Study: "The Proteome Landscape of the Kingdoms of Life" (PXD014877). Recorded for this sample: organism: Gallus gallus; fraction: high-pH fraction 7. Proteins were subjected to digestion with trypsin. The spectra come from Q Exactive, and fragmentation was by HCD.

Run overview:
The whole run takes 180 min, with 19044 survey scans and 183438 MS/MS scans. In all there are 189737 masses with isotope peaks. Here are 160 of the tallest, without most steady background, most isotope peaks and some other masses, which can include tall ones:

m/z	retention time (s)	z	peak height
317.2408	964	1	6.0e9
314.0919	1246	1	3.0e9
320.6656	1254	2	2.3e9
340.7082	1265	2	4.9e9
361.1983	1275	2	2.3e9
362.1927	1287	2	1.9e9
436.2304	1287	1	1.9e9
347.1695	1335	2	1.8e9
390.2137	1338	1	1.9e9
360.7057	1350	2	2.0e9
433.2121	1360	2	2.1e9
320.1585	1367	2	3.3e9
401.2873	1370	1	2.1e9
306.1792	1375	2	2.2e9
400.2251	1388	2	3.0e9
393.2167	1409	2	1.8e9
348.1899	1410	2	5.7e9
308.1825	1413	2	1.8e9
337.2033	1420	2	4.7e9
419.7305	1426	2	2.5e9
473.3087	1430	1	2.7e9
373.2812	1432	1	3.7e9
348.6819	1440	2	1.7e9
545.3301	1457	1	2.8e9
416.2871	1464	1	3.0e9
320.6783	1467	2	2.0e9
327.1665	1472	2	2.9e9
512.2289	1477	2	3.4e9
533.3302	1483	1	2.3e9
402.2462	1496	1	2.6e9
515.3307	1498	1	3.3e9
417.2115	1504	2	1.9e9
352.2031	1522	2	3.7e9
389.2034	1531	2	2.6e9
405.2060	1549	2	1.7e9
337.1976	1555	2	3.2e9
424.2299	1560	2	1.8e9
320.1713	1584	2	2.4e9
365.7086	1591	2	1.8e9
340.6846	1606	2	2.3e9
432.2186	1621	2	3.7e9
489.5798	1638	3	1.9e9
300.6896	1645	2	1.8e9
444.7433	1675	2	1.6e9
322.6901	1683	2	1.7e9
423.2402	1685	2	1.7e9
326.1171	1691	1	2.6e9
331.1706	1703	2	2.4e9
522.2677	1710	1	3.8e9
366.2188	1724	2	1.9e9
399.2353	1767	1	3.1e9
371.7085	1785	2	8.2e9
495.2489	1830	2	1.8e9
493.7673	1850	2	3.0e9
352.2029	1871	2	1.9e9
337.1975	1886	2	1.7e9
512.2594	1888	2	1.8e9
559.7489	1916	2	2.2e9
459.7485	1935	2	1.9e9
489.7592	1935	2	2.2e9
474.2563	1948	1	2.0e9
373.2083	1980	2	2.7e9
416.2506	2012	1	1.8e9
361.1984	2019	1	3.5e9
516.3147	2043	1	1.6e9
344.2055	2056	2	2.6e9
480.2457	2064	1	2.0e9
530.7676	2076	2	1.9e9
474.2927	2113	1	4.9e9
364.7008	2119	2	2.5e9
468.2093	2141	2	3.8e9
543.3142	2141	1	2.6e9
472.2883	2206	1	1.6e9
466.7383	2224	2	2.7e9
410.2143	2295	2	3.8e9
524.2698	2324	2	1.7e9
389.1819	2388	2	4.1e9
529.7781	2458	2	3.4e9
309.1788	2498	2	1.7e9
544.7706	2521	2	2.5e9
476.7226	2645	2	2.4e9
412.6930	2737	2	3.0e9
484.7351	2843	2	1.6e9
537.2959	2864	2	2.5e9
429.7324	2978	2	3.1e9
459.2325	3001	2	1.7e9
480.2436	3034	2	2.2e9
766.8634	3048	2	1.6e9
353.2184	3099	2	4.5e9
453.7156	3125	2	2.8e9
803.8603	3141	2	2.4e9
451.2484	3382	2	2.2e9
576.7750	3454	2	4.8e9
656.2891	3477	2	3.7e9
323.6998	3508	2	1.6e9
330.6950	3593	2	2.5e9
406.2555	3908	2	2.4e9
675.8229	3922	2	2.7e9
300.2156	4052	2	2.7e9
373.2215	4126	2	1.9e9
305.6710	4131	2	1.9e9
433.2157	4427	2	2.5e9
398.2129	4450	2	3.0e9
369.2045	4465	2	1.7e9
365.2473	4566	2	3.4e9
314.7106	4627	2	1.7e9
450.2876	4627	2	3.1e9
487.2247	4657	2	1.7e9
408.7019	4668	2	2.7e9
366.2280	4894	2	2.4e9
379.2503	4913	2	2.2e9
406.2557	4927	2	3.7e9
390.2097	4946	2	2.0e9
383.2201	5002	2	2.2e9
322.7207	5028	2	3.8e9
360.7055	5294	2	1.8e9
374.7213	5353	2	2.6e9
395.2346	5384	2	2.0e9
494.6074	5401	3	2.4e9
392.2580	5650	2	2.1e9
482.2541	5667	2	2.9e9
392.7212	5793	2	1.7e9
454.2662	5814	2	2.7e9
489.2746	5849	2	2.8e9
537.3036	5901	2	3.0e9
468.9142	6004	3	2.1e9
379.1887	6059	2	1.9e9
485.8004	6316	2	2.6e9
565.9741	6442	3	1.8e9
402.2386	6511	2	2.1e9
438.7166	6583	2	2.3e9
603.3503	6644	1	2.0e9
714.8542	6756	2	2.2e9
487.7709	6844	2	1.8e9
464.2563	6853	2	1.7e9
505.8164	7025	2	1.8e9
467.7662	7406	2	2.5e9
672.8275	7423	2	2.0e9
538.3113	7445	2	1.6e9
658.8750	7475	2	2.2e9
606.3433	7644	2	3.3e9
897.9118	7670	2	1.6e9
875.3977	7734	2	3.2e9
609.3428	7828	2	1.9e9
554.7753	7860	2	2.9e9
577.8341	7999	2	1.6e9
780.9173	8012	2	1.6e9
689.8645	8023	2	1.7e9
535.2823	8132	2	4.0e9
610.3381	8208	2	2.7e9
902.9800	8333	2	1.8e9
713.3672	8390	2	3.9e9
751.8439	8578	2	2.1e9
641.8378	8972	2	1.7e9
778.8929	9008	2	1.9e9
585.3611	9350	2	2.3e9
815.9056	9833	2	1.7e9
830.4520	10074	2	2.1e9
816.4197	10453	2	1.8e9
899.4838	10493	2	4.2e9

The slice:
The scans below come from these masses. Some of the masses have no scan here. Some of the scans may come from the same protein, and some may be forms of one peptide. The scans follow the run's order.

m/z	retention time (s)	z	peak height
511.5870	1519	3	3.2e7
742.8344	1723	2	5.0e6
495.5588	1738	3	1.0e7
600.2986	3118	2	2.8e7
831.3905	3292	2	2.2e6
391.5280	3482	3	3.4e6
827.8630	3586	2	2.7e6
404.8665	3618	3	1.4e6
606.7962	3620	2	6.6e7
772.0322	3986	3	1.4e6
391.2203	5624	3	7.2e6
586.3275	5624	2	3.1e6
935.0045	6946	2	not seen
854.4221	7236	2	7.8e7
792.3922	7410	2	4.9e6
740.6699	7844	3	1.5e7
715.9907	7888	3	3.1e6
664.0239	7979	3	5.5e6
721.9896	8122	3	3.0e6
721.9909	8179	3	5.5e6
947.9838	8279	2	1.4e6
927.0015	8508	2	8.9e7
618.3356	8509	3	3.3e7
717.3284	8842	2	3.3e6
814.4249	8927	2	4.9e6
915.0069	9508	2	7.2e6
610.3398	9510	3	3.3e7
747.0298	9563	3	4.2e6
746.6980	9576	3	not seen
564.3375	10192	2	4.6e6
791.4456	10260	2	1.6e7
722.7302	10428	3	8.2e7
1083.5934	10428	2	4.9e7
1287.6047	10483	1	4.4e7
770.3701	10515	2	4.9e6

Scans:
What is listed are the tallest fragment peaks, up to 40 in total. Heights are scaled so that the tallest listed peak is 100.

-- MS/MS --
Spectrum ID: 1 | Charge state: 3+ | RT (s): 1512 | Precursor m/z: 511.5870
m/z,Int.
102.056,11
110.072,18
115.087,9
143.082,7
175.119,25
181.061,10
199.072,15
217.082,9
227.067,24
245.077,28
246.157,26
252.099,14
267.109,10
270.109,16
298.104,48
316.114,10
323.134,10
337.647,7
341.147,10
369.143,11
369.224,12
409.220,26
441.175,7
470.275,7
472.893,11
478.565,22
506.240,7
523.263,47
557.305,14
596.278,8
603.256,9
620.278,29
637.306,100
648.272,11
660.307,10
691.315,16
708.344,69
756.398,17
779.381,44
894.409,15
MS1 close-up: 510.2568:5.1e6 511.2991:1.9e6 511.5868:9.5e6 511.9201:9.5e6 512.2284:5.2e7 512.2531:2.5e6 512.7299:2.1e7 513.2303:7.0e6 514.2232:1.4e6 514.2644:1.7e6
Peak labels: 175.12 [y1 +R], 369.22 [y3 +PP], 470.28 [y4 +T], 557.31 [y5 +S], 478.57 [y12^3+], 596.28 [y10-17^2+], 660.31 [y11-17^2+], 708.34 [y12-18^2+], 102.06 [E immonium], 110.07 [H immonium]
Likeliest peptide: VPQQEEQHSTPPR (confidence 0.90)
Source protein: Transforming acidic coiled-coil-containing protein C-terminal domain-containing protein (RCJMB04_5e11, Q5ZLP9)
Apparently also in the isolation window: EDAANNYAR [z=2] - 245.08 [b2], 246.16 [y2], 316.11 [b3], 409.22 [y3], 523.26 [y4], 637.31 [y5], 779.38 [y7], 894.41 [y8]

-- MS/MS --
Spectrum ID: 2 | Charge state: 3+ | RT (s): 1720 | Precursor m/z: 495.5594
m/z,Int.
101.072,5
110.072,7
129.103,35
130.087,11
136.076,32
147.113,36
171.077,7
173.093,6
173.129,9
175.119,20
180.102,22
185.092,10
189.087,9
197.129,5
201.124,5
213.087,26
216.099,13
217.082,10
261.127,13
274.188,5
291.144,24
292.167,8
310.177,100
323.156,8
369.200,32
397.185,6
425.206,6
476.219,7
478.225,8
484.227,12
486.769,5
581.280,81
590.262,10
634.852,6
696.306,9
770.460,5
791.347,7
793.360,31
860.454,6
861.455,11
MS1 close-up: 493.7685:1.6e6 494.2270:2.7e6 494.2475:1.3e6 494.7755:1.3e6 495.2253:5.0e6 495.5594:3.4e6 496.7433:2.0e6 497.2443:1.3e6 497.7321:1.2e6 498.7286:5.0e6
Peak labels: 175.12 [y1 +R], 369.20 [y3 +GH], 484.23 [y4 +D], 581.28 [y5 +P], 291.14 [y5^2+], 696.31 [y6 +D], 793.36 [y7 +P], 397.19 [y7^2+], 261.13 [b2 +LM(ox)], 476.22 [b4 +SQ], 590.26 [b5 +N], 197.13 [b2-64], 101.07 [Q immonium], 110.07 [H immonium]
Likeliest peptide: LM(ox)SQNTPDPDGHR picked at isotope +1 (confidence 0.99)
Source protein: 3-hydroxyacyl-CoA dehydrogenase type-2 (HSD17B10, A0A8V0X2T8)

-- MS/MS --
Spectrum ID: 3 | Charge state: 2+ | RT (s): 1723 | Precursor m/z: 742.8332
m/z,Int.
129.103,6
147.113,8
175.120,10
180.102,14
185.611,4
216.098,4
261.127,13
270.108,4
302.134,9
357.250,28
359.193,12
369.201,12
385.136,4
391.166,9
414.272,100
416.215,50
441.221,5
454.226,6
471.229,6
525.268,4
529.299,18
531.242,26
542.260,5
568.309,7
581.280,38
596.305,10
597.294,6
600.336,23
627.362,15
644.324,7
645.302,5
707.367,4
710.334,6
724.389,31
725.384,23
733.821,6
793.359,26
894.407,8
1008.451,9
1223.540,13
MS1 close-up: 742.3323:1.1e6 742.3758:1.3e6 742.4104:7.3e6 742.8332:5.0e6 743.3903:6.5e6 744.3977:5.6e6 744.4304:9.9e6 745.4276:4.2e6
Peak labels: 175.12 [y1 +R], 369.20 [y3 +GH], 581.28 [y5 +PD], 793.36 [y7 +PD], 894.41 [y8 +T], 1008.45 [y9 +N], 1223.54 [y11 +SQ], 261.13 [b2 +LM(ox)], 710.33 [prec-64^2+], 733.82 [prec-17^2+], 270.11 [internal PDG], 385.14 [internal DPDG]
Likeliest peptide: LM(ox)SQNTPDPDGHR picked at isotope +1 (confidence 0.99)
Source protein: 3-hydroxyacyl-CoA dehydrogenase type-2 (HSD17B10, A0A8V0X2T8)

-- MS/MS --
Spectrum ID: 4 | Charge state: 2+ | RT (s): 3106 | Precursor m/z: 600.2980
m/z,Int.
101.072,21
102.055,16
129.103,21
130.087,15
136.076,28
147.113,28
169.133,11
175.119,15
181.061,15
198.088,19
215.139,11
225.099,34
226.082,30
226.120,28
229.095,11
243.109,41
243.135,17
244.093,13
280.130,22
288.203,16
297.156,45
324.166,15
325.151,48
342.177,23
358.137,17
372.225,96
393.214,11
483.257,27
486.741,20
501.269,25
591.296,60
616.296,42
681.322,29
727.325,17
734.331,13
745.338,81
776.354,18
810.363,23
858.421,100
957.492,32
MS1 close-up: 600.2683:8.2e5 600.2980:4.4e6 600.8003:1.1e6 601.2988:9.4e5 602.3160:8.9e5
Peak labels: 147.11 [y1 +K], 372.23 [y3 +PQ], 501.27 [y4 +E], 616.30 [y5 +D], 745.34 [y6 +E], 858.42 [y7 +L], 957.49 [y8 +V], 243.11 [b2 +QN], 342.18 [b3 +V], 129.10 [y1-18], 130.09 [y1-17], 483.26 [y4-18], 727.33 [y6-18], 225.10 [b2-18], 226.08 [b2-17], 324.17 [b3-18], 325.15 [b3-17], 681.32 [b6-18], 810.36 [b7-18], 101.07 [a1], 591.30 [prec-18^2+], 215.14 [internal LE-28], 226.12 [internal PQ], 243.14 [internal LE], 102.06 [E immonium]
Likeliest peptide: QNVLEDEPQK (confidence 0.99)
Source protein: Transforming acidic coiled-coil-containing protein C-terminal domain-containing protein (RCJMB04_5e11, Q5ZLP9)

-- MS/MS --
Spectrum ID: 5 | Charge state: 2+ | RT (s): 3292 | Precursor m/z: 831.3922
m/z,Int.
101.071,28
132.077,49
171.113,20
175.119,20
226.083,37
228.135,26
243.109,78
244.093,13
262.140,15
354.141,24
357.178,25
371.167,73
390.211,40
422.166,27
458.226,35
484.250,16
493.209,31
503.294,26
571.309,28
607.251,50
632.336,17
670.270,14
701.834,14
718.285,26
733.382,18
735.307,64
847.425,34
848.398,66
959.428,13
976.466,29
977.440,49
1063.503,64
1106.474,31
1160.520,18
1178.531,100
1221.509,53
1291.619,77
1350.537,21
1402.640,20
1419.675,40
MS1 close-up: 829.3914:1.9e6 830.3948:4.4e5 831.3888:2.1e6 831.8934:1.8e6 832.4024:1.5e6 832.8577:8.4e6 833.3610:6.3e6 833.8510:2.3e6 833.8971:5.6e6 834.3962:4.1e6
Peak labels: 175.12 [y1 +R], 390.21 [y3 +SQ], 503.29 [y4 +L], 632.34 [y5 +E], 733.38 [y6 +T], 847.43 [y7 +N], 976.47 [y8 +E], 1063.50 [y9 +S], 1178.53 [y10 +D], 1291.62 [y11 +L], 1419.68 [y12 +Q], 243.11 [b2 +NQ], 371.17 [b3 +Q], 484.25 [b4 +L], 1160.52 [y10-18], 1402.64 [y12-17], 701.83 [y12-17^2+], 226.08 [b2-17], 354.14 [b3-17], 244.09 [internal EN], 357.18 [internal QLD], 458.23 [internal NTEL], 101.07 [Q immonium]
Likeliest peptide: NQQLDSENTELSQR (confidence 0.99)
Source protein: Ninein (NIN, A0A8V0ZH33)

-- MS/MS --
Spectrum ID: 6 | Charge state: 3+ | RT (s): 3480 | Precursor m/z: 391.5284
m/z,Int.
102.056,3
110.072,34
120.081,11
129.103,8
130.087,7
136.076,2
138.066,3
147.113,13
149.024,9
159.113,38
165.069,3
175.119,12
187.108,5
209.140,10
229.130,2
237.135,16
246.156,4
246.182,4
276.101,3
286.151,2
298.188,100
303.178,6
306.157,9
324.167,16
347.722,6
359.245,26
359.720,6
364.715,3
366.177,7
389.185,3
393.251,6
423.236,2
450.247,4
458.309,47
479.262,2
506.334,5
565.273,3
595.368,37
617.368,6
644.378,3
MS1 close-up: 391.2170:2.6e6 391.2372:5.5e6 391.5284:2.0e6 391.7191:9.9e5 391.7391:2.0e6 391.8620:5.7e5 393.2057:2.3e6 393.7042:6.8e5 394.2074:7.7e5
Peak labels: 175.12 [y1 +R], 303.18 [y2 +Q], 450.25 [y3 +F], 565.27 [y4 +D], 237.14 [b2 +VH], 366.18 [b3 +E], 479.26 [b4 +L], 286.15 [y2-17], 209.14 [a2], 102.06 [E immonium], 110.07 [H immonium], 120.08 [F immonium]
Likeliest peptide: VHELEDFQR (confidence 0.99)
Source protein: 3-hydroxyacyl-CoA dehydrogenase type-2 (HSD17B10, A0A8V0X2T8)

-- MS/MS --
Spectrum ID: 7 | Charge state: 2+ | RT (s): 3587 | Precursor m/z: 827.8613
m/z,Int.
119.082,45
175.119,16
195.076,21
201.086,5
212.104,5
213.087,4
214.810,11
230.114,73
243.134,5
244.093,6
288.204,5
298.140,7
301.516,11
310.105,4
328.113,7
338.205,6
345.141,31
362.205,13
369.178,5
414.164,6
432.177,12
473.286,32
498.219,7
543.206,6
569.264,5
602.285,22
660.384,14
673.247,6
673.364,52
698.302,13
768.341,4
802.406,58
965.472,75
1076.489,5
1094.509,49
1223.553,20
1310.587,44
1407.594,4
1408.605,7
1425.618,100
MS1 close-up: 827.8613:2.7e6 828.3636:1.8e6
Peak labels: 175.12 [y1 +R], 288.20 [y2 +L], 473.29 [y4 +GQ], 673.36 [y6 +AE], 802.41 [y7 +E], 965.47 [y8 +Y], 1094.51 [y9 +E], 1223.55 [y10 +E], 1310.59 [y11 +S], 1425.62 [y12 +D], 230.11 [b2 +TQ], 345.14 [b3 +D], 432.18 [b4 +S], 1076.49 [y9-18], 1407.59 [y12-18], 1408.61 [y12-17], 768.34 [y13-18^2+], 212.10 [b2-18], 213.09 [b2-17], 328.11 [b3-17], 414.16 [b4-18], 543.21 [b5-18], 201.09 [internal EA], 244.09 [internal QD]
Likeliest peptide: TQDSEEYEAEGQLR (confidence 0.99)
Source protein: Ninein (NIN, A0A8V0ZH33)

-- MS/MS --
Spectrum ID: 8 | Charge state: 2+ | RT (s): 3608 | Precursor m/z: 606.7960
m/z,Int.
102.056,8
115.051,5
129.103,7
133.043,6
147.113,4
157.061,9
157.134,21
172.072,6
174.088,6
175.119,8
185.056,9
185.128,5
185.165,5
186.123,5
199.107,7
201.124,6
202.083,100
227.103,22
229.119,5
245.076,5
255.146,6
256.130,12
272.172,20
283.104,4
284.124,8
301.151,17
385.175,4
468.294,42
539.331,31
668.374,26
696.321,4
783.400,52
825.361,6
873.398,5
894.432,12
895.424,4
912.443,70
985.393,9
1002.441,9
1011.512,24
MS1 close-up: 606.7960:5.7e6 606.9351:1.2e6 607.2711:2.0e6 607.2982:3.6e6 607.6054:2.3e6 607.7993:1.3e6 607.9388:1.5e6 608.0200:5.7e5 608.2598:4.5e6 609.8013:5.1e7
Peak labels: 175.12 [y1 +R], 272.17 [y2 +P], 468.29 [y4 +PV], 539.33 [y5 +A], 668.37 [y6 +E], 783.40 [y7 +D], 912.44 [y8 +E], 1011.51 [y9 +V], 202.08 [b2 +SN], 301.15 [b3 +V], 255.15 [y2-17], 894.43 [y8-18], 895.42 [y8-17], 185.06 [b2-17], 284.12 [b3-17], 174.09 [a2], 201.12 [internal VE-28], 229.12 [internal VE], 245.08 [internal ED], 102.06 [E immonium]
Likeliest peptide: SNVEDEAPVPR (confidence 0.99)
Source protein: Transforming acidic coiled-coil-containing protein C-terminal domain-containing protein (RCJMB04_5e11, Q5ZLP9)

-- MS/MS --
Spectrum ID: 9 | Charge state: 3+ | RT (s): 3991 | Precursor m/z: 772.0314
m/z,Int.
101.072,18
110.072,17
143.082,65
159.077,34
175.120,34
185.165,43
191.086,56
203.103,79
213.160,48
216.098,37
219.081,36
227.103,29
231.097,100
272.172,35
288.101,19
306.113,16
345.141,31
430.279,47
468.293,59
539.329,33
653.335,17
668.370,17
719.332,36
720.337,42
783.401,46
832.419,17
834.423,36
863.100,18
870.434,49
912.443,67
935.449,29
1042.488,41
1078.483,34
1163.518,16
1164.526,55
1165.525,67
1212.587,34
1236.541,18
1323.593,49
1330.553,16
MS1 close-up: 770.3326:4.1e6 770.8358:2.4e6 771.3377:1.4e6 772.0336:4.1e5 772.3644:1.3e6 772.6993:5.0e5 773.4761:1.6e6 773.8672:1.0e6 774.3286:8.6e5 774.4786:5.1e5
Relative to scan 8, this peptide measures about 1101.49 Da heavier. The peaks in common include that scan's y1, y2, y4, y5, y6, y7 and y8.
Peak labels: 175.12 [y1 +R], 272.17 [y2 +P], 468.29 [y4 +PV], 539.33 [y5 +A], 668.37 [y6 +E], 783.40 [y7 +D], 912.44 [y8 +E], 1212.59 [y11 +SNV], 870.43 [y15^2+], 231.10 [b2 +TE], 345.14 [b3 +N], 203.10 [a2], 216.10 [internal NT]
Likeliest peptide: TENTEVENK(cam)SNVEDEAPVPR (confidence 0.65) / TENTEVE(cam)NKSNVEDEAPVPR (confidence 0.05)
Same sequence; the site is what is uncertain.
Source protein: Transforming acidic coiled-coil-containing protein C-terminal domain-containing protein (RCJMB04_5e11, Q5ZLP9), if the peptide is right

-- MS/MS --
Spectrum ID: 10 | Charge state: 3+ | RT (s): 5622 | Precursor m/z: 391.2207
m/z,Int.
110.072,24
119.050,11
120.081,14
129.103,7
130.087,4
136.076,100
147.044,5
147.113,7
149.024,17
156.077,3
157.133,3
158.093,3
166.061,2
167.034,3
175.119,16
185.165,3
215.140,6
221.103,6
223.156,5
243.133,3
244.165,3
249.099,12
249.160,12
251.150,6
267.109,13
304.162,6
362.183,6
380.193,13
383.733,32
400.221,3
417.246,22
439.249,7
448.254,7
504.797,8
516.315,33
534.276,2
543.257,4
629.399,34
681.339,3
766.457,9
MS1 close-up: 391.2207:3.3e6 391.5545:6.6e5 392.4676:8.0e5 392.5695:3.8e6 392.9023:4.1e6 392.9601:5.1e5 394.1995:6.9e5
Peak labels: 175.12 [y1 +R], 304.16 [y2 +E], 417.25 [y3 +L], 516.32 [y4 +V], 629.40 [y5 +L], 766.46 [y6 +H], 383.73 [y6^2+], 448.25 [y7^2+ +E], 504.80 [y8^2+ +L], 543.26 [b4], 158.09 [y1-17], 400.22 [y3-17], 439.25 [y7-18^2+], 249.16 [a2], 215.14 [internal LE-28], 223.16 [internal HL-28], 243.13 [internal LE], 249.10 [internal EH-18], 251.15 [internal HL], 267.11 [internal EH], 362.18 [internal LEH-18], 380.19 [internal LEH], 110.07 [H immonium], 136.08 [Y immonium]
Likeliest peptide: YLEHLVLER (confidence 0.99)
Source protein: Transforming growth factor beta receptor associated protein 1 (TGFBRAP1, A0A8V0YJ42)

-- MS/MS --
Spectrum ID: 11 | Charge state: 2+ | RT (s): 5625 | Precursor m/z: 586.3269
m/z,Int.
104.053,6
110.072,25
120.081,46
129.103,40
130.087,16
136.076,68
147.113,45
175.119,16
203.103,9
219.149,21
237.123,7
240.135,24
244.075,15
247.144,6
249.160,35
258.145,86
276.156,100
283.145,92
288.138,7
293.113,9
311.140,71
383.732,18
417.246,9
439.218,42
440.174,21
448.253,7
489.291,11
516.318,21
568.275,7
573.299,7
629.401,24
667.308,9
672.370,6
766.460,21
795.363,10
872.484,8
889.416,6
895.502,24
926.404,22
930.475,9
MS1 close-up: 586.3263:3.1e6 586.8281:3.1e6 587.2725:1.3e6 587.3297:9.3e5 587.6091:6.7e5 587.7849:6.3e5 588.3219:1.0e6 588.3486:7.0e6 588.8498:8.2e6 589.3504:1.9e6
Same neutral mass as scan 10, in a different charge state and at about the same time. Recurring here: scan 10's y1, y3, y4, y5, y6, y6^2+ and y7^2+.
Peak labels: 175.12 [y1 +R], 417.25 [y3 +LE], 516.32 [y4 +V], 629.40 [y5 +L], 766.46 [y6 +H], 383.73 [y6^2+], 895.50 [y7 +E], 448.25 [y7^2+], 249.16 [a2], 110.07 [H immonium], 136.08 [Y immonium]
Likeliest peptide: YLEHLVLER (confidence 0.99)
Source protein: Transforming growth factor beta receptor associated protein 1 (TGFBRAP1, A0A8V0YJ42)

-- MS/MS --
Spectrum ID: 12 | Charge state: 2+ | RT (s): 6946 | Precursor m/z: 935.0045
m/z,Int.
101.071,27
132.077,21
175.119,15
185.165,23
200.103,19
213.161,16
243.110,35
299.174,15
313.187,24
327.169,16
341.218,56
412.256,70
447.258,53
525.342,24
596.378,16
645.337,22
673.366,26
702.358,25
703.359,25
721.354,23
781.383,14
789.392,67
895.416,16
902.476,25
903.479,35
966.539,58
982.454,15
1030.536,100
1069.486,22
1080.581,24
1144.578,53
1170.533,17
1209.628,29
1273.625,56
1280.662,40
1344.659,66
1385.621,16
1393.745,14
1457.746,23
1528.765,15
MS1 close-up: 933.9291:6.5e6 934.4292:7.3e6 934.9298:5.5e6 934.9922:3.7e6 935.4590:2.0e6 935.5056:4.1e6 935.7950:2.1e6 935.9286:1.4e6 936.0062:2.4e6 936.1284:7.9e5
Peak labels: 175.12 [y1 +R], 673.37 [y6], 1030.54 [y9 +PM(ox)I], 1144.58 [y10 +N], 1273.63 [y11 +E], 1344.66 [y12 +A], 1457.75 [y13 +L], 1528.77 [y14 +A], 213.16 [b2 +LV], 341.22 [b3 +Q], 412.26 [b4 +A], 525.34 [b5 +L], 596.38 [b6 +A], 966.54 [y9-64], 1080.58 [y10-64], 1209.63 [y11-64], 1280.66 [y12-64], 1393.75 [y13-64], 185.17 [a2], 200.10 [internal QA], 299.17 [internal VQA], 313.19 [internal QAL], 101.07 [Q immonium]
Likeliest peptide: LVQALAENPM(ox)INGEVVR (confidence 0.90)
Source protein: 3-hydroxyacyl-CoA dehydrogenase type-2 (HSD17B10, A0A8V0X2T8)

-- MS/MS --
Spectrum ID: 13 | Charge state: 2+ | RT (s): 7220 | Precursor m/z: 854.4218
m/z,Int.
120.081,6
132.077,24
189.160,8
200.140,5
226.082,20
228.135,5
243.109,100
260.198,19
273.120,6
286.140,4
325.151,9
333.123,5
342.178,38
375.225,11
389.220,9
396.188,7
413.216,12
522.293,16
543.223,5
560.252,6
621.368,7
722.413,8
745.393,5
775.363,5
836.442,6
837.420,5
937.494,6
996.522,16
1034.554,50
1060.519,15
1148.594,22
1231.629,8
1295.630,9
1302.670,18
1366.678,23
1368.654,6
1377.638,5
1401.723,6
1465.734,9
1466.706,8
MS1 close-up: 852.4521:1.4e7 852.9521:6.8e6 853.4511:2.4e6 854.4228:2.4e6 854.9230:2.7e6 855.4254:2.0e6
Peak labels: no ion series assigned
Likeliest peptide: unknown

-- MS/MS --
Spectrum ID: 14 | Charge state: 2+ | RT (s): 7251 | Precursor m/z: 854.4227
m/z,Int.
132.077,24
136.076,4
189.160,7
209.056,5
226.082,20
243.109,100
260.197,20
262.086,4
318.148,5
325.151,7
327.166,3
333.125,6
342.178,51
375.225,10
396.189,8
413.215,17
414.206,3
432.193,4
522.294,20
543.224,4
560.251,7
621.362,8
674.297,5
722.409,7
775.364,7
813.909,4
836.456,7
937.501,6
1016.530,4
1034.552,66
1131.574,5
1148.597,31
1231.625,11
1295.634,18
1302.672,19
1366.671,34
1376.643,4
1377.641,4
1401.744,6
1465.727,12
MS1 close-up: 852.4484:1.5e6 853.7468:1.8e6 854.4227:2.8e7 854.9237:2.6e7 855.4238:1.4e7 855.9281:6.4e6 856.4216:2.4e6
Peak labels: no ion series assigned
Likeliest peptide: unknown

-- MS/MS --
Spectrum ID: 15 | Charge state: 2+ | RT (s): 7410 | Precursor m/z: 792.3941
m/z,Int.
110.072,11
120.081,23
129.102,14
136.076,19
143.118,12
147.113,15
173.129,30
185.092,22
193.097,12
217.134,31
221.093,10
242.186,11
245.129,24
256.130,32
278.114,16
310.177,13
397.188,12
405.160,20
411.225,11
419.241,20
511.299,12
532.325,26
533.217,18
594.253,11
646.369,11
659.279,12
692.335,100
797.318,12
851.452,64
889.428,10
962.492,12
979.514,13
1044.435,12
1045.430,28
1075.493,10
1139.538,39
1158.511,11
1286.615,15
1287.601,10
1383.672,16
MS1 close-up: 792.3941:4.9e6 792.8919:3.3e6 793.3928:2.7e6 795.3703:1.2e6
Peak labels: 147.11 [y1 +K], 310.18 [y2 +Y], 411.23 [y3 +T], 851.45 [y7], 979.51 [y8 +Q], 1139.54 [y9 +C(cam)], 1286.62 [y10 +F], 1383.67 [y11 +P], 692.34 [y11^2+], 129.10 [y1-18], 962.49 [y8-17], 173.13 [a2], 217.13 [internal PF-28], 245.13 [internal PF], 405.16 [internal PFC(cam)], 533.22 [internal PFC(cam)Q], 120.08 [F immonium], 136.08 [Y immonium]
Likeliest peptide: SLPFC(cam)QPTEITYK (confidence 0.99)
Source protein: Transmembrane 9 superfamily member (TM9SF4, F1NVX7)

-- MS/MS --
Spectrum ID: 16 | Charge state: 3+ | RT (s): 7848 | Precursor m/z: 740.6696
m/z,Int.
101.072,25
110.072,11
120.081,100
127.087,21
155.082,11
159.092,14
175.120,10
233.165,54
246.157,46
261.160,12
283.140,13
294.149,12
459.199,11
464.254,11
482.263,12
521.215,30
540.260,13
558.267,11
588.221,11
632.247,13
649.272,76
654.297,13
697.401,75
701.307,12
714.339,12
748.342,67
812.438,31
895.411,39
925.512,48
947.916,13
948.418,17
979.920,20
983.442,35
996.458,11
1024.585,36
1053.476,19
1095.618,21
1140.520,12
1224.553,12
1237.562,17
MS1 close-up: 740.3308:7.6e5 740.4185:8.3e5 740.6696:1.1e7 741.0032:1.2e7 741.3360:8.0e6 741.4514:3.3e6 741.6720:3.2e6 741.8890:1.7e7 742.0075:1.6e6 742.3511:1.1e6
Peak labels: 175.12 [y1 +R], 246.16 [y2 +A], 521.22 [y4 +C(cam)D], 649.27 [y5 +Q], 748.34 [y6 +V], 895.41 [y7 +F], 996.46 [y8 +T], 1053.48 [y9 +G], 1140.52 [y10 +S], 1237.56 [y11 +P], 155.08 [b2 +GP], 283.14 [b3 +Q], 983.44 [b8], 1224.55 [b11 +PSG], 632.25 [y5-17], 654.30 [b12-18^2+], 127.09 [a2], 233.17 [internal LF-28], 261.16 [internal LF], 588.22 [internal FH(cam)MD], 101.07 [Q immonium], 110.07 [H immonium], 120.08 [F immonium]
Likeliest peptide: GPQLFH(cam)MDPSGTFVQC(cam)DAR (confidence 0.60) / GPQLFHMD(cam)PSGTFVQC(cam)DAR (confidence 0.05) / GPQLFHM(cam)DPSGTFVQC(cam)DAR (confidence 0.05)
Same sequence; the site is what is uncertain.
Source protein: Proteasome subunit alpha type-5 (PSMA5, P28066, Homo sapiens), if the peptide is right

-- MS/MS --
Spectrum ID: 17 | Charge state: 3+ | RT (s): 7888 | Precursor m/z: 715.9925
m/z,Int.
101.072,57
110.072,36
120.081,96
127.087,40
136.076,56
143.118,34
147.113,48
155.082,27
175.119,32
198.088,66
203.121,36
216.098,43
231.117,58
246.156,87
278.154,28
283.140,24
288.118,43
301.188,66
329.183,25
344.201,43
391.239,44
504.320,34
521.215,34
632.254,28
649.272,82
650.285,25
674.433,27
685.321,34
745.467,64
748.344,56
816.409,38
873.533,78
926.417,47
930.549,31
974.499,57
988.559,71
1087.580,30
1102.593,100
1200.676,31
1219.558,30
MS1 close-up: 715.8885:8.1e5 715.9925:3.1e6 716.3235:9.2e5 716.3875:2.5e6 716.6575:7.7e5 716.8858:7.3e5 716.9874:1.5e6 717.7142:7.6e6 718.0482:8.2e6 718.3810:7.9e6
Peak labels: no ion series assigned
Likeliest peptide: unidentified

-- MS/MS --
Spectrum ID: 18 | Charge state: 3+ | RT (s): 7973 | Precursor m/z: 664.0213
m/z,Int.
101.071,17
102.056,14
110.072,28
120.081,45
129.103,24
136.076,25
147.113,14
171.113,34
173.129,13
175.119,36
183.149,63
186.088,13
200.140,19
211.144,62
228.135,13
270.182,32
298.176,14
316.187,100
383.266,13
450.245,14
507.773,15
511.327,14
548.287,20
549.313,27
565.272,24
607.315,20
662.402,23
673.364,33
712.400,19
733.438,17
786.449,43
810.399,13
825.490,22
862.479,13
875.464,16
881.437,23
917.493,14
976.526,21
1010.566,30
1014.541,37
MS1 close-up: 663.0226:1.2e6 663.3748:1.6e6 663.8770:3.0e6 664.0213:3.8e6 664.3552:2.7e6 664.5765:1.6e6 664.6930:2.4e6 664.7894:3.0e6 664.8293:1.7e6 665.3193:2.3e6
Peak labels: 175.12 [y1 +R], 673.36 [y6], 786.45 [y7 +I], 917.49 [y8 +M], 1014.54 [y9 +P], 507.77 [y9^2+], 549.31 [b5], 662.40 [b6 +L], 733.44 [b7 +A], 862.48 [b8 +E], 976.53 [b9 +N], 450.25 [y8-18^2+], 101.07 [Q immonium], 102.06 [E immonium], 110.07 [H immonium]
Likeliest peptide: HLVQALAENPMINGEVVR (confidence 0.99)
Source protein: 3-hydroxyacyl-CoA dehydrogenase type-2 (HSD17B10, A0A8V0X2T8)

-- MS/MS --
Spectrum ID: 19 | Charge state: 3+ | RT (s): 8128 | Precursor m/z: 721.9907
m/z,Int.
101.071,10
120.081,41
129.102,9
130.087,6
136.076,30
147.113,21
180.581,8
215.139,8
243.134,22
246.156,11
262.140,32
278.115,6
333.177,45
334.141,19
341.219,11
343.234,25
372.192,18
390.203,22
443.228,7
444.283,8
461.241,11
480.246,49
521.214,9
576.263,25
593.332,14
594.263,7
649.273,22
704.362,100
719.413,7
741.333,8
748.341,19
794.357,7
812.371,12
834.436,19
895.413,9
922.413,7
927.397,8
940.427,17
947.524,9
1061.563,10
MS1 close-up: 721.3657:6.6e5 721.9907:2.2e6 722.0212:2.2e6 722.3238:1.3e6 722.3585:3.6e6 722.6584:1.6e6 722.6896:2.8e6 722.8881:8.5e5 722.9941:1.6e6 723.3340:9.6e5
Peak labels: 246.16 [y2 +AR], 521.21 [y4 +C(cam)D], 649.27 [y5 +Q], 748.34 [y6 +V], 895.41 [y7 +F], 812.37 [b7], 927.40 [b8 +D], 101.07 [Q immonium], 120.08 [F immonium]
Likeliest peptide: GPQ(deam)LFHMDPSGTFVQC(cam)DAR (confidence 0.80)
Source protein: Proteasome subunit alpha type-5 (PSMA5, P28066, Homo sapiens), if the peptide is right

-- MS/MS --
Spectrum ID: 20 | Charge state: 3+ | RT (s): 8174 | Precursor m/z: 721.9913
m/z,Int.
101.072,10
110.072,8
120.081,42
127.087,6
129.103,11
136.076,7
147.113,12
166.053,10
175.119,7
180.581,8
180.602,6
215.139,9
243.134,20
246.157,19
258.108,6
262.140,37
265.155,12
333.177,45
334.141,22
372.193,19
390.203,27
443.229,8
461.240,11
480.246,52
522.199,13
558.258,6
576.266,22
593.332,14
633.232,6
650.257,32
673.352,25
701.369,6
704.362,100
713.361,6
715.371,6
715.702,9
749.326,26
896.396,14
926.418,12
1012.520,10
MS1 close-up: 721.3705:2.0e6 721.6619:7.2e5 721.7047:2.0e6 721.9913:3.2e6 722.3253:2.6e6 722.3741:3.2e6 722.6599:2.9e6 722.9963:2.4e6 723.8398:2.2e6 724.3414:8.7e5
Peak labels: no ion series assigned
Likeliest peptide: no peptide assigned

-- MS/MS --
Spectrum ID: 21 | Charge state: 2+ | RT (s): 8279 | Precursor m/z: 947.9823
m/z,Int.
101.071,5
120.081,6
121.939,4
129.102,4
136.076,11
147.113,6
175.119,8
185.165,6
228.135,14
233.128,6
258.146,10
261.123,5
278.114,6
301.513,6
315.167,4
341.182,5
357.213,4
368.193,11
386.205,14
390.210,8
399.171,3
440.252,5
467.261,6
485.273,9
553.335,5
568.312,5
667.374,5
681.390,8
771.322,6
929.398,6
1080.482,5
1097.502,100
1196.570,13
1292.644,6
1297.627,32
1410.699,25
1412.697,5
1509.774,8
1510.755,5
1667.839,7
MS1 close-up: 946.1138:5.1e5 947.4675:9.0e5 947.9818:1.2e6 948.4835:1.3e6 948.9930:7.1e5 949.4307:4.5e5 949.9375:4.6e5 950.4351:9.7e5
Peak labels: 175.12 [y1 +R], 390.21 [y3 +SQ], 1097.50 [y9], 1196.57 [y10 +V], 1297.63 [y11 +T], 1410.70 [y12 +I], 1509.77 [y13 +V], 1667.84 [y15 +SA], 228.14 [b2 +VQ], 315.17 [b3 +S], 386.21 [b4 +A], 485.27 [b5 +V], 1080.48 [y9-17], 368.19 [b4-18], 467.26 [b5-18], 681.39 [b7-18], 258.15 [internal SAV], 101.07 [Q immonium], 120.08 [F immonium], 136.08 [Y immonium]
Likeliest peptide: VQSAVITVPAYFNDSQR (confidence 0.90)

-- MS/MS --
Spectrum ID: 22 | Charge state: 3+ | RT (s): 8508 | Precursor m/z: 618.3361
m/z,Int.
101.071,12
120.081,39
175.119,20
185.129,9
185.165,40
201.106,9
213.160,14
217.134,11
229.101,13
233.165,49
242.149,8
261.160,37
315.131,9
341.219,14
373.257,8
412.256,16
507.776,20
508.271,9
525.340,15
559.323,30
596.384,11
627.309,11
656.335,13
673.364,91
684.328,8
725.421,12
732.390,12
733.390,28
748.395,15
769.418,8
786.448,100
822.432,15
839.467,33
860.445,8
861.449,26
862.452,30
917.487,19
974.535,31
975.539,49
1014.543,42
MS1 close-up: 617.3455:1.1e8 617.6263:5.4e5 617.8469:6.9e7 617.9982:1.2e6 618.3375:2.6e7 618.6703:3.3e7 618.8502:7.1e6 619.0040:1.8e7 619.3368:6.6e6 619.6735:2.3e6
Compared with scan 12, the neutral mass is about 16.01 Da lighter. The peaks in common include that scan's b2, b3, b4, b5, b6, y1 and y6. Moved by the same mass: scan 12's y9 to 1014.54.
Peak labels: 175.12 [y1 +R], 373.26 [y3 +VV], 559.32 [y5 +GE], 673.36 [y6 +N], 786.45 [y7 +I], 917.49 [y8 +M], 1014.54 [y9 +P], 507.78 [y9^2+], 213.16 [b2 +LV], 341.22 [b3 +Q], 412.26 [b4 +A], 525.34 [b5 +L], 596.38 [b6 +A], 725.42 [b7 +E], 839.47 [b8 +N], 656.34 [y6-17], 769.42 [y7-17], 861.45 [y16-18^2+], 822.43 [b8-17], 185.17 [a2], 185.13 [internal AL], 201.11 [internal PM-28], 229.10 [internal PM], 315.13 [internal AEN], 101.07 [Q immonium]
Likeliest peptide: LVQALAENPMINGEVVR (confidence 0.99)
Source protein: 3-hydroxyacyl-CoA dehydrogenase type-2 (HSD17B10, A0A8V0X2T8)

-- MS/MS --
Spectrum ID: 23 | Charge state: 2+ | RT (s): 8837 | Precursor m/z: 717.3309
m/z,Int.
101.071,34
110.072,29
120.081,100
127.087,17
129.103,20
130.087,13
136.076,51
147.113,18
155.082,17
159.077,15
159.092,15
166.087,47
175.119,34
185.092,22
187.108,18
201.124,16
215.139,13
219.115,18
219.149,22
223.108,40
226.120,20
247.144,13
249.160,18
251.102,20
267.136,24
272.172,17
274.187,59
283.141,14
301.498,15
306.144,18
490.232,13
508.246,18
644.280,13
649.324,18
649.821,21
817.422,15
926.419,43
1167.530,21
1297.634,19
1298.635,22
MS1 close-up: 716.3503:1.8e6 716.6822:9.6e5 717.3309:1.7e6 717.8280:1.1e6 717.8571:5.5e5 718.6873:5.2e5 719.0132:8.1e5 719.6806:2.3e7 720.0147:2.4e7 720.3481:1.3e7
Peak labels: 166.09 [y1 +F], 267.14 [y2 +T], 508.25 [y5 +PSG], 155.08 [b2 +GP], 283.14 [b3 +Q], 926.42 [b8], 1167.53 [b11 +PSG], 306.14 [y3-18], 490.23 [y5-18], 127.09 [a2], 101.07 [Q immonium], 110.07 [H immonium], 120.08 [F immonium]
Likeliest peptide: GPQLFHMDPSGTF (confidence 0.80)
Source protein: Proteasome subunit alpha type-5 (PSMA5, P28066, Homo sapiens), if the peptide is right

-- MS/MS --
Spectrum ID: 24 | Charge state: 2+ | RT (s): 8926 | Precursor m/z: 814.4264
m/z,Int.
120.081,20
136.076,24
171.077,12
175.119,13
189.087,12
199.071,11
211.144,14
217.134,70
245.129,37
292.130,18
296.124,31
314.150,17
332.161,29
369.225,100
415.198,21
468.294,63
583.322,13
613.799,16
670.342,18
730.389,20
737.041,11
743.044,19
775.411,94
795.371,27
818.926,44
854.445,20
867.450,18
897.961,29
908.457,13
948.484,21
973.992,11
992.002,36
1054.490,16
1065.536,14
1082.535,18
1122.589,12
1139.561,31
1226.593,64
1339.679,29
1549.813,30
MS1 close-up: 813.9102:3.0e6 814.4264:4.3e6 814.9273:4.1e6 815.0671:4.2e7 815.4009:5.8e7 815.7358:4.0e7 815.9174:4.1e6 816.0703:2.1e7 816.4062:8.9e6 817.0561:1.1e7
Peak labels: 795.37 [y6], 908.46 [y7 +L], 1122.59 [y9 +TI], 292.13 [b2 +YQ], 136.08 [Y immonium]
Likeliest peptide: YQTITILPMEQYK (confidence 0.75)
Source protein: Synaptic Ras GTPase activating protein 1 (SYNGAP1, A0A8V0YAH9), if the peptide is right
Apparently also in the isolation window: ESPFSTSASPLLSGSQHFDVPPR [z=3] - 175.12 [y1], 369.23 [y3], 468.29 [y4], 583.32 [y5], 730.39 [y6], 867.45 [y7], 1082.54 [y9], 1139.56 [y10], 1226.59 [y11], 1339.68 [y12], 1549.81 [y14]

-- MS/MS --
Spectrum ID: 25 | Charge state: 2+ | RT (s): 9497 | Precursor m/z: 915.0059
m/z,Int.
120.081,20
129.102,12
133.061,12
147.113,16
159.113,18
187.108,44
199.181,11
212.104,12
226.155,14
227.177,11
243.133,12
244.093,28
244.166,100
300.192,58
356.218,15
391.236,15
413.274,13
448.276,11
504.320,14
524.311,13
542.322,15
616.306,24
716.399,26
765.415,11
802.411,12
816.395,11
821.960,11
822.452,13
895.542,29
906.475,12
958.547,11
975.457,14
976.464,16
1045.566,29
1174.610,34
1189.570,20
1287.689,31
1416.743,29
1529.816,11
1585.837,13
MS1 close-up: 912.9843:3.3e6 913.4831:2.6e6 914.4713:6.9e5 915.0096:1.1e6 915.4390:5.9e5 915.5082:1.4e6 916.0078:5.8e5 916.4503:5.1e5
Peak labels: 147.11 [y1 +K], 244.17 [y2 +P], 391.24 [y3 +F], 504.32 [y4 +L], 716.40 [y6 +PD], 958.55 [y8 +NK], 1045.57 [y9 +S], 1174.61 [y10 +E], 1287.69 [y11 +L], 1416.74 [y12 +E], 1529.82 [y13 +L], 765.42 [y13^2+], 821.96 [y14^2+ +L], 187.11 [b2 +SV], 300.19 [b3 +L], 413.27 [b4 +L], 542.32 [b5 +E], 1585.84 [b14], 129.10 [y1-18], 226.16 [y2-18], 524.31 [b5-18], 159.11 [a2], 199.18 [internal LL-28], 227.18 [internal LL], 243.13 [internal LE], 356.22 [internal LLE], 120.08 [F immonium]
Likeliest peptide: SVLLELESNKPDLFPK (confidence 0.99)
Source protein: Transforming acidic coiled-coil-containing protein C-terminal domain-containing protein (RCJMB04_5e11, Q5ZLP9)

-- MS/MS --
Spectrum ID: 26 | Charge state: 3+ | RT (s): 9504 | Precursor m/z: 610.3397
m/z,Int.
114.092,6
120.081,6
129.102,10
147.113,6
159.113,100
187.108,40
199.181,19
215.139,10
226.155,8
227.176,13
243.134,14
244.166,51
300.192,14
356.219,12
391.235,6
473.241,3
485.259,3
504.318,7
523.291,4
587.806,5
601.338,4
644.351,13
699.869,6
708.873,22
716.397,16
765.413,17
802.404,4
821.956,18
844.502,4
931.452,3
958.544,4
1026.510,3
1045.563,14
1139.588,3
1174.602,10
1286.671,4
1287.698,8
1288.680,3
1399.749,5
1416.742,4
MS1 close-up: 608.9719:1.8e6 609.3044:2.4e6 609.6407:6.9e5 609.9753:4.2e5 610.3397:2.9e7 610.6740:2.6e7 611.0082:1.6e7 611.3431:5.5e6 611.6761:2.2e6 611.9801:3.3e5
The same neutral mass as scan 25, in a different charge state and at about the same time. The peaks in common include that scan's y6, y8, y9, y10, y11, y12, y13^2+ and y14^2+.
Peak labels: 147.11 [y1 +K], 244.17 [y2 +P], 391.24 [y3 +F], 504.32 [y4 +L], 716.40 [y6 +PD], 844.50 [y7 +K], 958.54 [y8 +N], 1045.56 [y9 +S], 523.29 [y9^2+], 1174.60 [y10 +E], 587.81 [y10^2+], 1287.70 [y11 +L], 644.35 [y11^2+], 1416.74 [y12 +E], 708.87 [y12^2+], 765.41 [y13^2+ +L], 821.96 [y14^2+ +L], 187.11 [b2 +SV], 300.19 [b3 +L], 129.10 [y1-18], 226.16 [y2-18], 601.34 [y5-18], 699.87 [y12-18^2+], 159.11 [a2], 199.18 [internal LL-28], 215.14 [internal LE-28], 227.18 [internal LL], 243.13 [internal LE], 356.22 [internal LLE], 473.24 [internal PDLF], 485.26 [internal LELE], 120.08 [F immonium]
Likeliest peptide: SVLLELESNKPDLFPK (confidence 0.99)
Source protein: Transforming acidic coiled-coil-containing protein C-terminal domain-containing protein (RCJMB04_5e11, Q5ZLP9)

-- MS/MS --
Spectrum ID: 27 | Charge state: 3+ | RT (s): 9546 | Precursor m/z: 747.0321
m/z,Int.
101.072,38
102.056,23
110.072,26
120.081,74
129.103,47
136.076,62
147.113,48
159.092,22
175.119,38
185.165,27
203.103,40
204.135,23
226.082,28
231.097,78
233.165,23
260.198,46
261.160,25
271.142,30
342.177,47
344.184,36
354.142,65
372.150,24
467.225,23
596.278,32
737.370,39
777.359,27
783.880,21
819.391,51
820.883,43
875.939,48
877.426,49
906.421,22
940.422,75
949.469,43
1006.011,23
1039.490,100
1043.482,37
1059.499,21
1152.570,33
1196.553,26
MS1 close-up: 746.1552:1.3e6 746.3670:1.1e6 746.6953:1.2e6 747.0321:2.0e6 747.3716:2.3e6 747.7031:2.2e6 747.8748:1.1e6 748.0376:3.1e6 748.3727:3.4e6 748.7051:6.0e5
Peak labels: 147.11 [y1 +K], 260.20 [y2 +I], 906.42 [y7], 1043.48 [y8 +H], 820.88 [y13^2+], 877.43 [y14^2+ +L], 372.15 [b3 +ENQ], 129.10 [y1-18], 226.08 [b2-18], 354.14 [b3-18], 467.23 [b4-18], 102.06 [a1], 101.07 [Q immonium], 110.07 [H immonium], 120.08 [F immonium], 136.08 [Y immonium], 159.09 [W immonium]
Likeliest peptide: ENQLLFTYSVHWEESDIK picked at isotope +1 (confidence 0.90)
Source protein: Transmembrane 9 superfamily member (TM9SF4, F1NVX7)

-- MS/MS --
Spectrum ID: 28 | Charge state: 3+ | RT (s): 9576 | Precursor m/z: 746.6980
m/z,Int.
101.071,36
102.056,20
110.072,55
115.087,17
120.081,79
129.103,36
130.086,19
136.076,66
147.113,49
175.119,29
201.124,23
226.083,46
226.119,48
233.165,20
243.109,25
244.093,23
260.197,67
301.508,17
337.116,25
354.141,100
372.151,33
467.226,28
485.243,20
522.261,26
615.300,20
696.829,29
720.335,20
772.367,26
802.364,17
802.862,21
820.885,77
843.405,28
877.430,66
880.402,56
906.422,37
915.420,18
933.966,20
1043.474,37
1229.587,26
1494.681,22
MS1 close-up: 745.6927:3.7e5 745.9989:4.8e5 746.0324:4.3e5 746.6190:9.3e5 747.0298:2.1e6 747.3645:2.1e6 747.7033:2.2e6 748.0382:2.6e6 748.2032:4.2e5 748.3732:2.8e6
Peak labels: 147.11 [y1 +K], 260.20 [y2 +I], 720.34 [y6], 906.42 [y7 +W], 1043.47 [y8 +H], 1229.59 [y10 +SV], 615.30 [y10^2+], 696.83 [y11^2+ +Y], 820.89 [y13^2+ +FT], 877.43 [y14^2+ +L], 933.97 [y15^2+ +L], 244.09 [b2 +EN], 372.15 [b3 +Q], 485.24 [b4 +L], 129.10 [y1-18], 130.09 [y1-17], 226.08 [b2-18], 354.14 [b3-18], 467.23 [b4-18], 880.40 [b14-17^2+], 102.06 [a1], 243.11 [internal NQ], 101.07 [Q immonium], 110.07 [H immonium], 120.08 [F immonium], 136.08 [Y immonium]
Likeliest peptide: ENQLLFTYSVHWEESDIK (confidence 0.99)
Source protein: Transmembrane 9 superfamily member (TM9SF4, F1NVX7)

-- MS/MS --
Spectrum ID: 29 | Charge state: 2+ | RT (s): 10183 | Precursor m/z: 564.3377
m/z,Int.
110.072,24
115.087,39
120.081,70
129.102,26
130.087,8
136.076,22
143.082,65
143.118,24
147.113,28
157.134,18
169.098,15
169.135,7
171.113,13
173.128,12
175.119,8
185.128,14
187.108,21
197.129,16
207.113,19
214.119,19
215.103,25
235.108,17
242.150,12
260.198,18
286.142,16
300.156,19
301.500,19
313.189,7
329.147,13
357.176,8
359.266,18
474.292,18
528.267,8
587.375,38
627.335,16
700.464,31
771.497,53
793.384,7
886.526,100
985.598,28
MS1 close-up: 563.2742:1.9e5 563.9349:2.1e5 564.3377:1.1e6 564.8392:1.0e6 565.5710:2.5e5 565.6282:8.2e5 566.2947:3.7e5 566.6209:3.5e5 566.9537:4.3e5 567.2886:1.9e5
Peak labels: 147.11 [y1 +K], 260.20 [y2 +L], 359.27 [y3 +V], 474.29 [y4 +D], 587.38 [y5 +I], 700.46 [y6 +I], 771.50 [y7 +A], 886.53 [y8 +D], 985.60 [y9 +V], 143.08 [b2 +AA], 242.15 [b3 +V], 357.18 [b4 +D], 129.10 [y1-18], 130.09 [y1-17], 115.09 [a2], 143.12 [internal AV-28], 157.13 [internal AI-28], 171.11 [internal AV], 185.13 [internal AI], 187.11 [internal VD-28], 215.10 [internal VD], 286.14 [internal AVD], 300.16 [internal DAI]
Likeliest peptide: AAVDAIIDVLK (confidence 0.99)
Source protein: Transforming acidic coiled-coil-containing protein C-terminal domain-containing protein (RCJMB04_5e11, Q5ZLP9)

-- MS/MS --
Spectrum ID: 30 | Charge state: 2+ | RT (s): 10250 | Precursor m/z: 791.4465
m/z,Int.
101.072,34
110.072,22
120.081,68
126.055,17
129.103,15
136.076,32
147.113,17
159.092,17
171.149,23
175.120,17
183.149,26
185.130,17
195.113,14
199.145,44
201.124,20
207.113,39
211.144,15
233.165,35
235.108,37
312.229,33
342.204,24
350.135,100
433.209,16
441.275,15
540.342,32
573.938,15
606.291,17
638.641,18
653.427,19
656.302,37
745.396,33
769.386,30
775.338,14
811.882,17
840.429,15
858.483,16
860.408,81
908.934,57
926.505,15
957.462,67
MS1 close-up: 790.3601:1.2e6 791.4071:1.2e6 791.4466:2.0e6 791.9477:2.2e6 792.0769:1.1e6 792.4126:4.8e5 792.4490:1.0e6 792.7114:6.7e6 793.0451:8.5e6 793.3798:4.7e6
Peak labels: 745.40 [y8], 199.15 [b2 +VV], 312.23 [b3 +L], 540.34 [b5 +LD], 653.43 [b6 +L], 171.15 [a2], 101.07 [Q immonium]
Likeliest peptide: VVLLDLPSSQGAQLAA (confidence 0.75)
Source protein: 3-hydroxyacyl-CoA dehydrogenase type-2 (HSD17B10, A0A8V0X2T8), if the peptide is right

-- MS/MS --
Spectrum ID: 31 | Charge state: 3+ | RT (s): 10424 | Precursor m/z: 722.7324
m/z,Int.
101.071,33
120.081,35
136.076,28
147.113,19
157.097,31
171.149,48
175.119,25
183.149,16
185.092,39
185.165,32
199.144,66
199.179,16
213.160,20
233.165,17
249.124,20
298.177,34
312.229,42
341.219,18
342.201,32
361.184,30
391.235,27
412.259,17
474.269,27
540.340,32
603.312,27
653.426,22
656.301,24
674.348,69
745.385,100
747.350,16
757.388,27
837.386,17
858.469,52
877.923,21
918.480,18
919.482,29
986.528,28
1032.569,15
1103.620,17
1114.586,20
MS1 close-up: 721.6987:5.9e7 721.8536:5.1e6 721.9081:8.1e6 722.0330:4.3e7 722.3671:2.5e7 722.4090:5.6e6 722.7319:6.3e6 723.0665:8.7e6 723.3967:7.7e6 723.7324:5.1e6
Peak labels: 175.12 [y1 +R], 361.18 [y3 +GE], 474.27 [y4 +L], 603.31 [y5 +E], 674.35 [y6 +A], 745.39 [y7 +A], 858.47 [y8 +L], 986.53 [y9 +Q], 1114.59 [y11 +GA], 757.39 [y15^2+], 199.14 [b2 +VV], 312.23 [b3 +L], 540.34 [b5 +LD], 653.43 [b6 +L], 171.15 [a2], 157.10 [internal PS-28], 185.09 [internal PS], 185.17 [internal VL-28], 213.16 [internal VL], 298.18 [internal LPS], 342.20 [internal LLD], 101.07 [Q immonium]
Likeliest peptide: VVLLDLPSSQGAQLAAELGER (confidence 0.99)
Source protein: 3-hydroxyacyl-CoA dehydrogenase type-2 (HSD17B10, A0A8V0X2T8)

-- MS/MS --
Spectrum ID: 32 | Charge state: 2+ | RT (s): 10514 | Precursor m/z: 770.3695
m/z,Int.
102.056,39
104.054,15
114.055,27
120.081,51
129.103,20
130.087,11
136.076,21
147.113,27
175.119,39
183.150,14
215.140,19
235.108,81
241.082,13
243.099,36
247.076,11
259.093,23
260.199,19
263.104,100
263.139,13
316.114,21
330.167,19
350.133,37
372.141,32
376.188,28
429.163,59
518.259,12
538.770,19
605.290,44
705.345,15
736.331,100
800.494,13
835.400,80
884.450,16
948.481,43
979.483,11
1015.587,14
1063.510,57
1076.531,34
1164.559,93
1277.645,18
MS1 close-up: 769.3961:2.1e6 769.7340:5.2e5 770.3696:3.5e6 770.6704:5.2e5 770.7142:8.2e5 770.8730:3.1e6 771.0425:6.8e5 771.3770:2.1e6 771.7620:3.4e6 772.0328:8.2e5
Peak labels: 175.12 [y1 +R], 518.26 [y4 +EVD], 605.29 [y5 +S], 736.33 [y6 +M], 835.40 [y7 +V], 948.48 [y8 +L], 1063.51 [y9 +D], 1164.56 [y10 +T], 1277.65 [y11 +L], 263.10 [b2 +DF], 376.19 [b3 +L], 705.35 [b6 +TDL], 235.11 [a2], 215.14 [internal LT], 330.17 [internal LTD], 102.06 [E immonium], 104.05 [M immonium], 120.08 [F immonium]
Likeliest peptide: DFLTDLVMSEVDR (confidence 0.99)
Source protein: Synaptic Ras GTPase activating protein 1 (SYNGAP1, A0A8V0YAH9)

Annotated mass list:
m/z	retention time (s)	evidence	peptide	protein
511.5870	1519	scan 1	VPQQEEQHSTPPR	Transforming acidic coiled-coil-containing protein C-terminal domain-containing protein (Q5ZLP9)
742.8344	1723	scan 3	LM(ox)SQNTPDPDGHR picked at isotope +1	HSD17B10
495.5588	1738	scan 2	LM(ox)SQNTPDPDGHR picked at isotope +1	HSD17B10
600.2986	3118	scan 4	QNVLEDEPQK	Transforming acidic coiled-coil-containing protein C-terminal domain-containing protein (Q5ZLP9)
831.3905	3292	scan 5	NQQLDSENTELSQR	NIN
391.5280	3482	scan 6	VHELEDFQR	HSD17B10
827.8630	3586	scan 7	TQDSEEYEAEGQLR	NIN
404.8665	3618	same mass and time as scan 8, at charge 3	SNVEDEAPVPR	Transforming acidic coiled-coil-containing protein C-terminal domain-containing protein (Q5ZLP9)
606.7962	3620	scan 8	SNVEDEAPVPR	Transforming acidic coiled-coil-containing protein C-terminal domain-containing protein (Q5ZLP9)
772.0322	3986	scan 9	TENTEVENK(cam)SNVEDEAPVPR (uncertain)	Transforming acidic coiled-coil-containing protein C-terminal domain-containing protein (Q5ZLP9), if the peptide is right
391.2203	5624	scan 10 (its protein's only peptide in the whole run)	YLEHLVLER	TGFBRAP1 (rests on one peptide)
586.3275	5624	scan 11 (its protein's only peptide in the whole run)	YLEHLVLER	TGFBRAP1 (rests on one peptide)
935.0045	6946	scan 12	LVQALAENPM(ox)INGEVVR	HSD17B10
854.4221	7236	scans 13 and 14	unlabelled	-
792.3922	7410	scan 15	SLPFC(cam)QPTEITYK	TM9SF4
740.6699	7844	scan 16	GPQLFH(cam)MDPSGTFVQC(cam)DAR (uncertain)	PSMA5, if the peptide is right
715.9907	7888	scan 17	unlabelled	-
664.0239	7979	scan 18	HLVQALAENPMINGEVVR	HSD17B10
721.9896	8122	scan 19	GPQ(deam)LFHMDPSGTFVQC(cam)DAR (uncertain)	PSMA5, if the peptide is right
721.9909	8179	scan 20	unlabelled	-
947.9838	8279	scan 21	VQSAVITVPAYFNDSQR	-
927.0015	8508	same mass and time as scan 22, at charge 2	LVQALAENPMINGEVVR	HSD17B10
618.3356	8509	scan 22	LVQALAENPMINGEVVR	HSD17B10
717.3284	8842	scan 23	GPQLFHMDPSGTF (uncertain)	PSMA5, if the peptide is right
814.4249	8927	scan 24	YQTITILPMEQYK (uncertain)	SYNGAP1, if the peptide is right
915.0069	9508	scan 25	SVLLELESNKPDLFPK	Transforming acidic coiled-coil-containing protein C-terminal domain-containing protein (Q5ZLP9)
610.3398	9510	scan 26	SVLLELESNKPDLFPK	Transforming acidic coiled-coil-containing protein C-terminal domain-containing protein (Q5ZLP9)
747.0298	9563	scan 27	ENQLLFTYSVHWEESDIK picked at isotope +1	TM9SF4
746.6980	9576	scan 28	ENQLLFTYSVHWEESDIK	TM9SF4
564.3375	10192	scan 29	AAVDAIIDVLK	Transforming acidic coiled-coil-containing protein C-terminal domain-containing protein (Q5ZLP9)
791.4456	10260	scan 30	VVLLDLPSSQGAQLAA (uncertain)	HSD17B10, if the peptide is right
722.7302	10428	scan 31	VVLLDLPSSQGAQLAAELGER	HSD17B10
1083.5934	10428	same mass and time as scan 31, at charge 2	VVLLDLPSSQGAQLAAELGER	HSD17B10
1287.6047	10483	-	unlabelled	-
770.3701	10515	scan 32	DFLTDLVMSEVDR	SYNGAP1

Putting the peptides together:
- Scans 1, 4, 8, 25, 26 and 29: 5 peptides of Transforming acidic coiled-coil-containing protein C-terminal domain-containing protein (RCJMB04_5e11, Q5ZLP9). These scans cover residues 222-237, 365-375, 413-425, 456-465 and 672-682 of its 890 residues. Scan 9 may belong here too.
- Scans 2, 3, 6, 12, 18, 22 and 31: 5 peptides of 3-hydroxyacyl-CoA dehydrogenase type-2 (HSD17B10, A0A8V0X2T8). These scans cover residues 197-217, 268-276, 295-307 and 395-412 of its 421 residues. Scan 30 may belong here too.
- Scans 5 and 7: 2 peptides of Ninein (NIN, A0A8V0ZH33). These scans cover residues 149-162 and 1543-1556 of its 2081 residues.
- Scans 15, 27 and 28: 2 peptides of Transmembrane 9 superfamily member (TM9SF4, F1NVX7). These scans cover residues 86-98 and 271-288 of its 668 residues.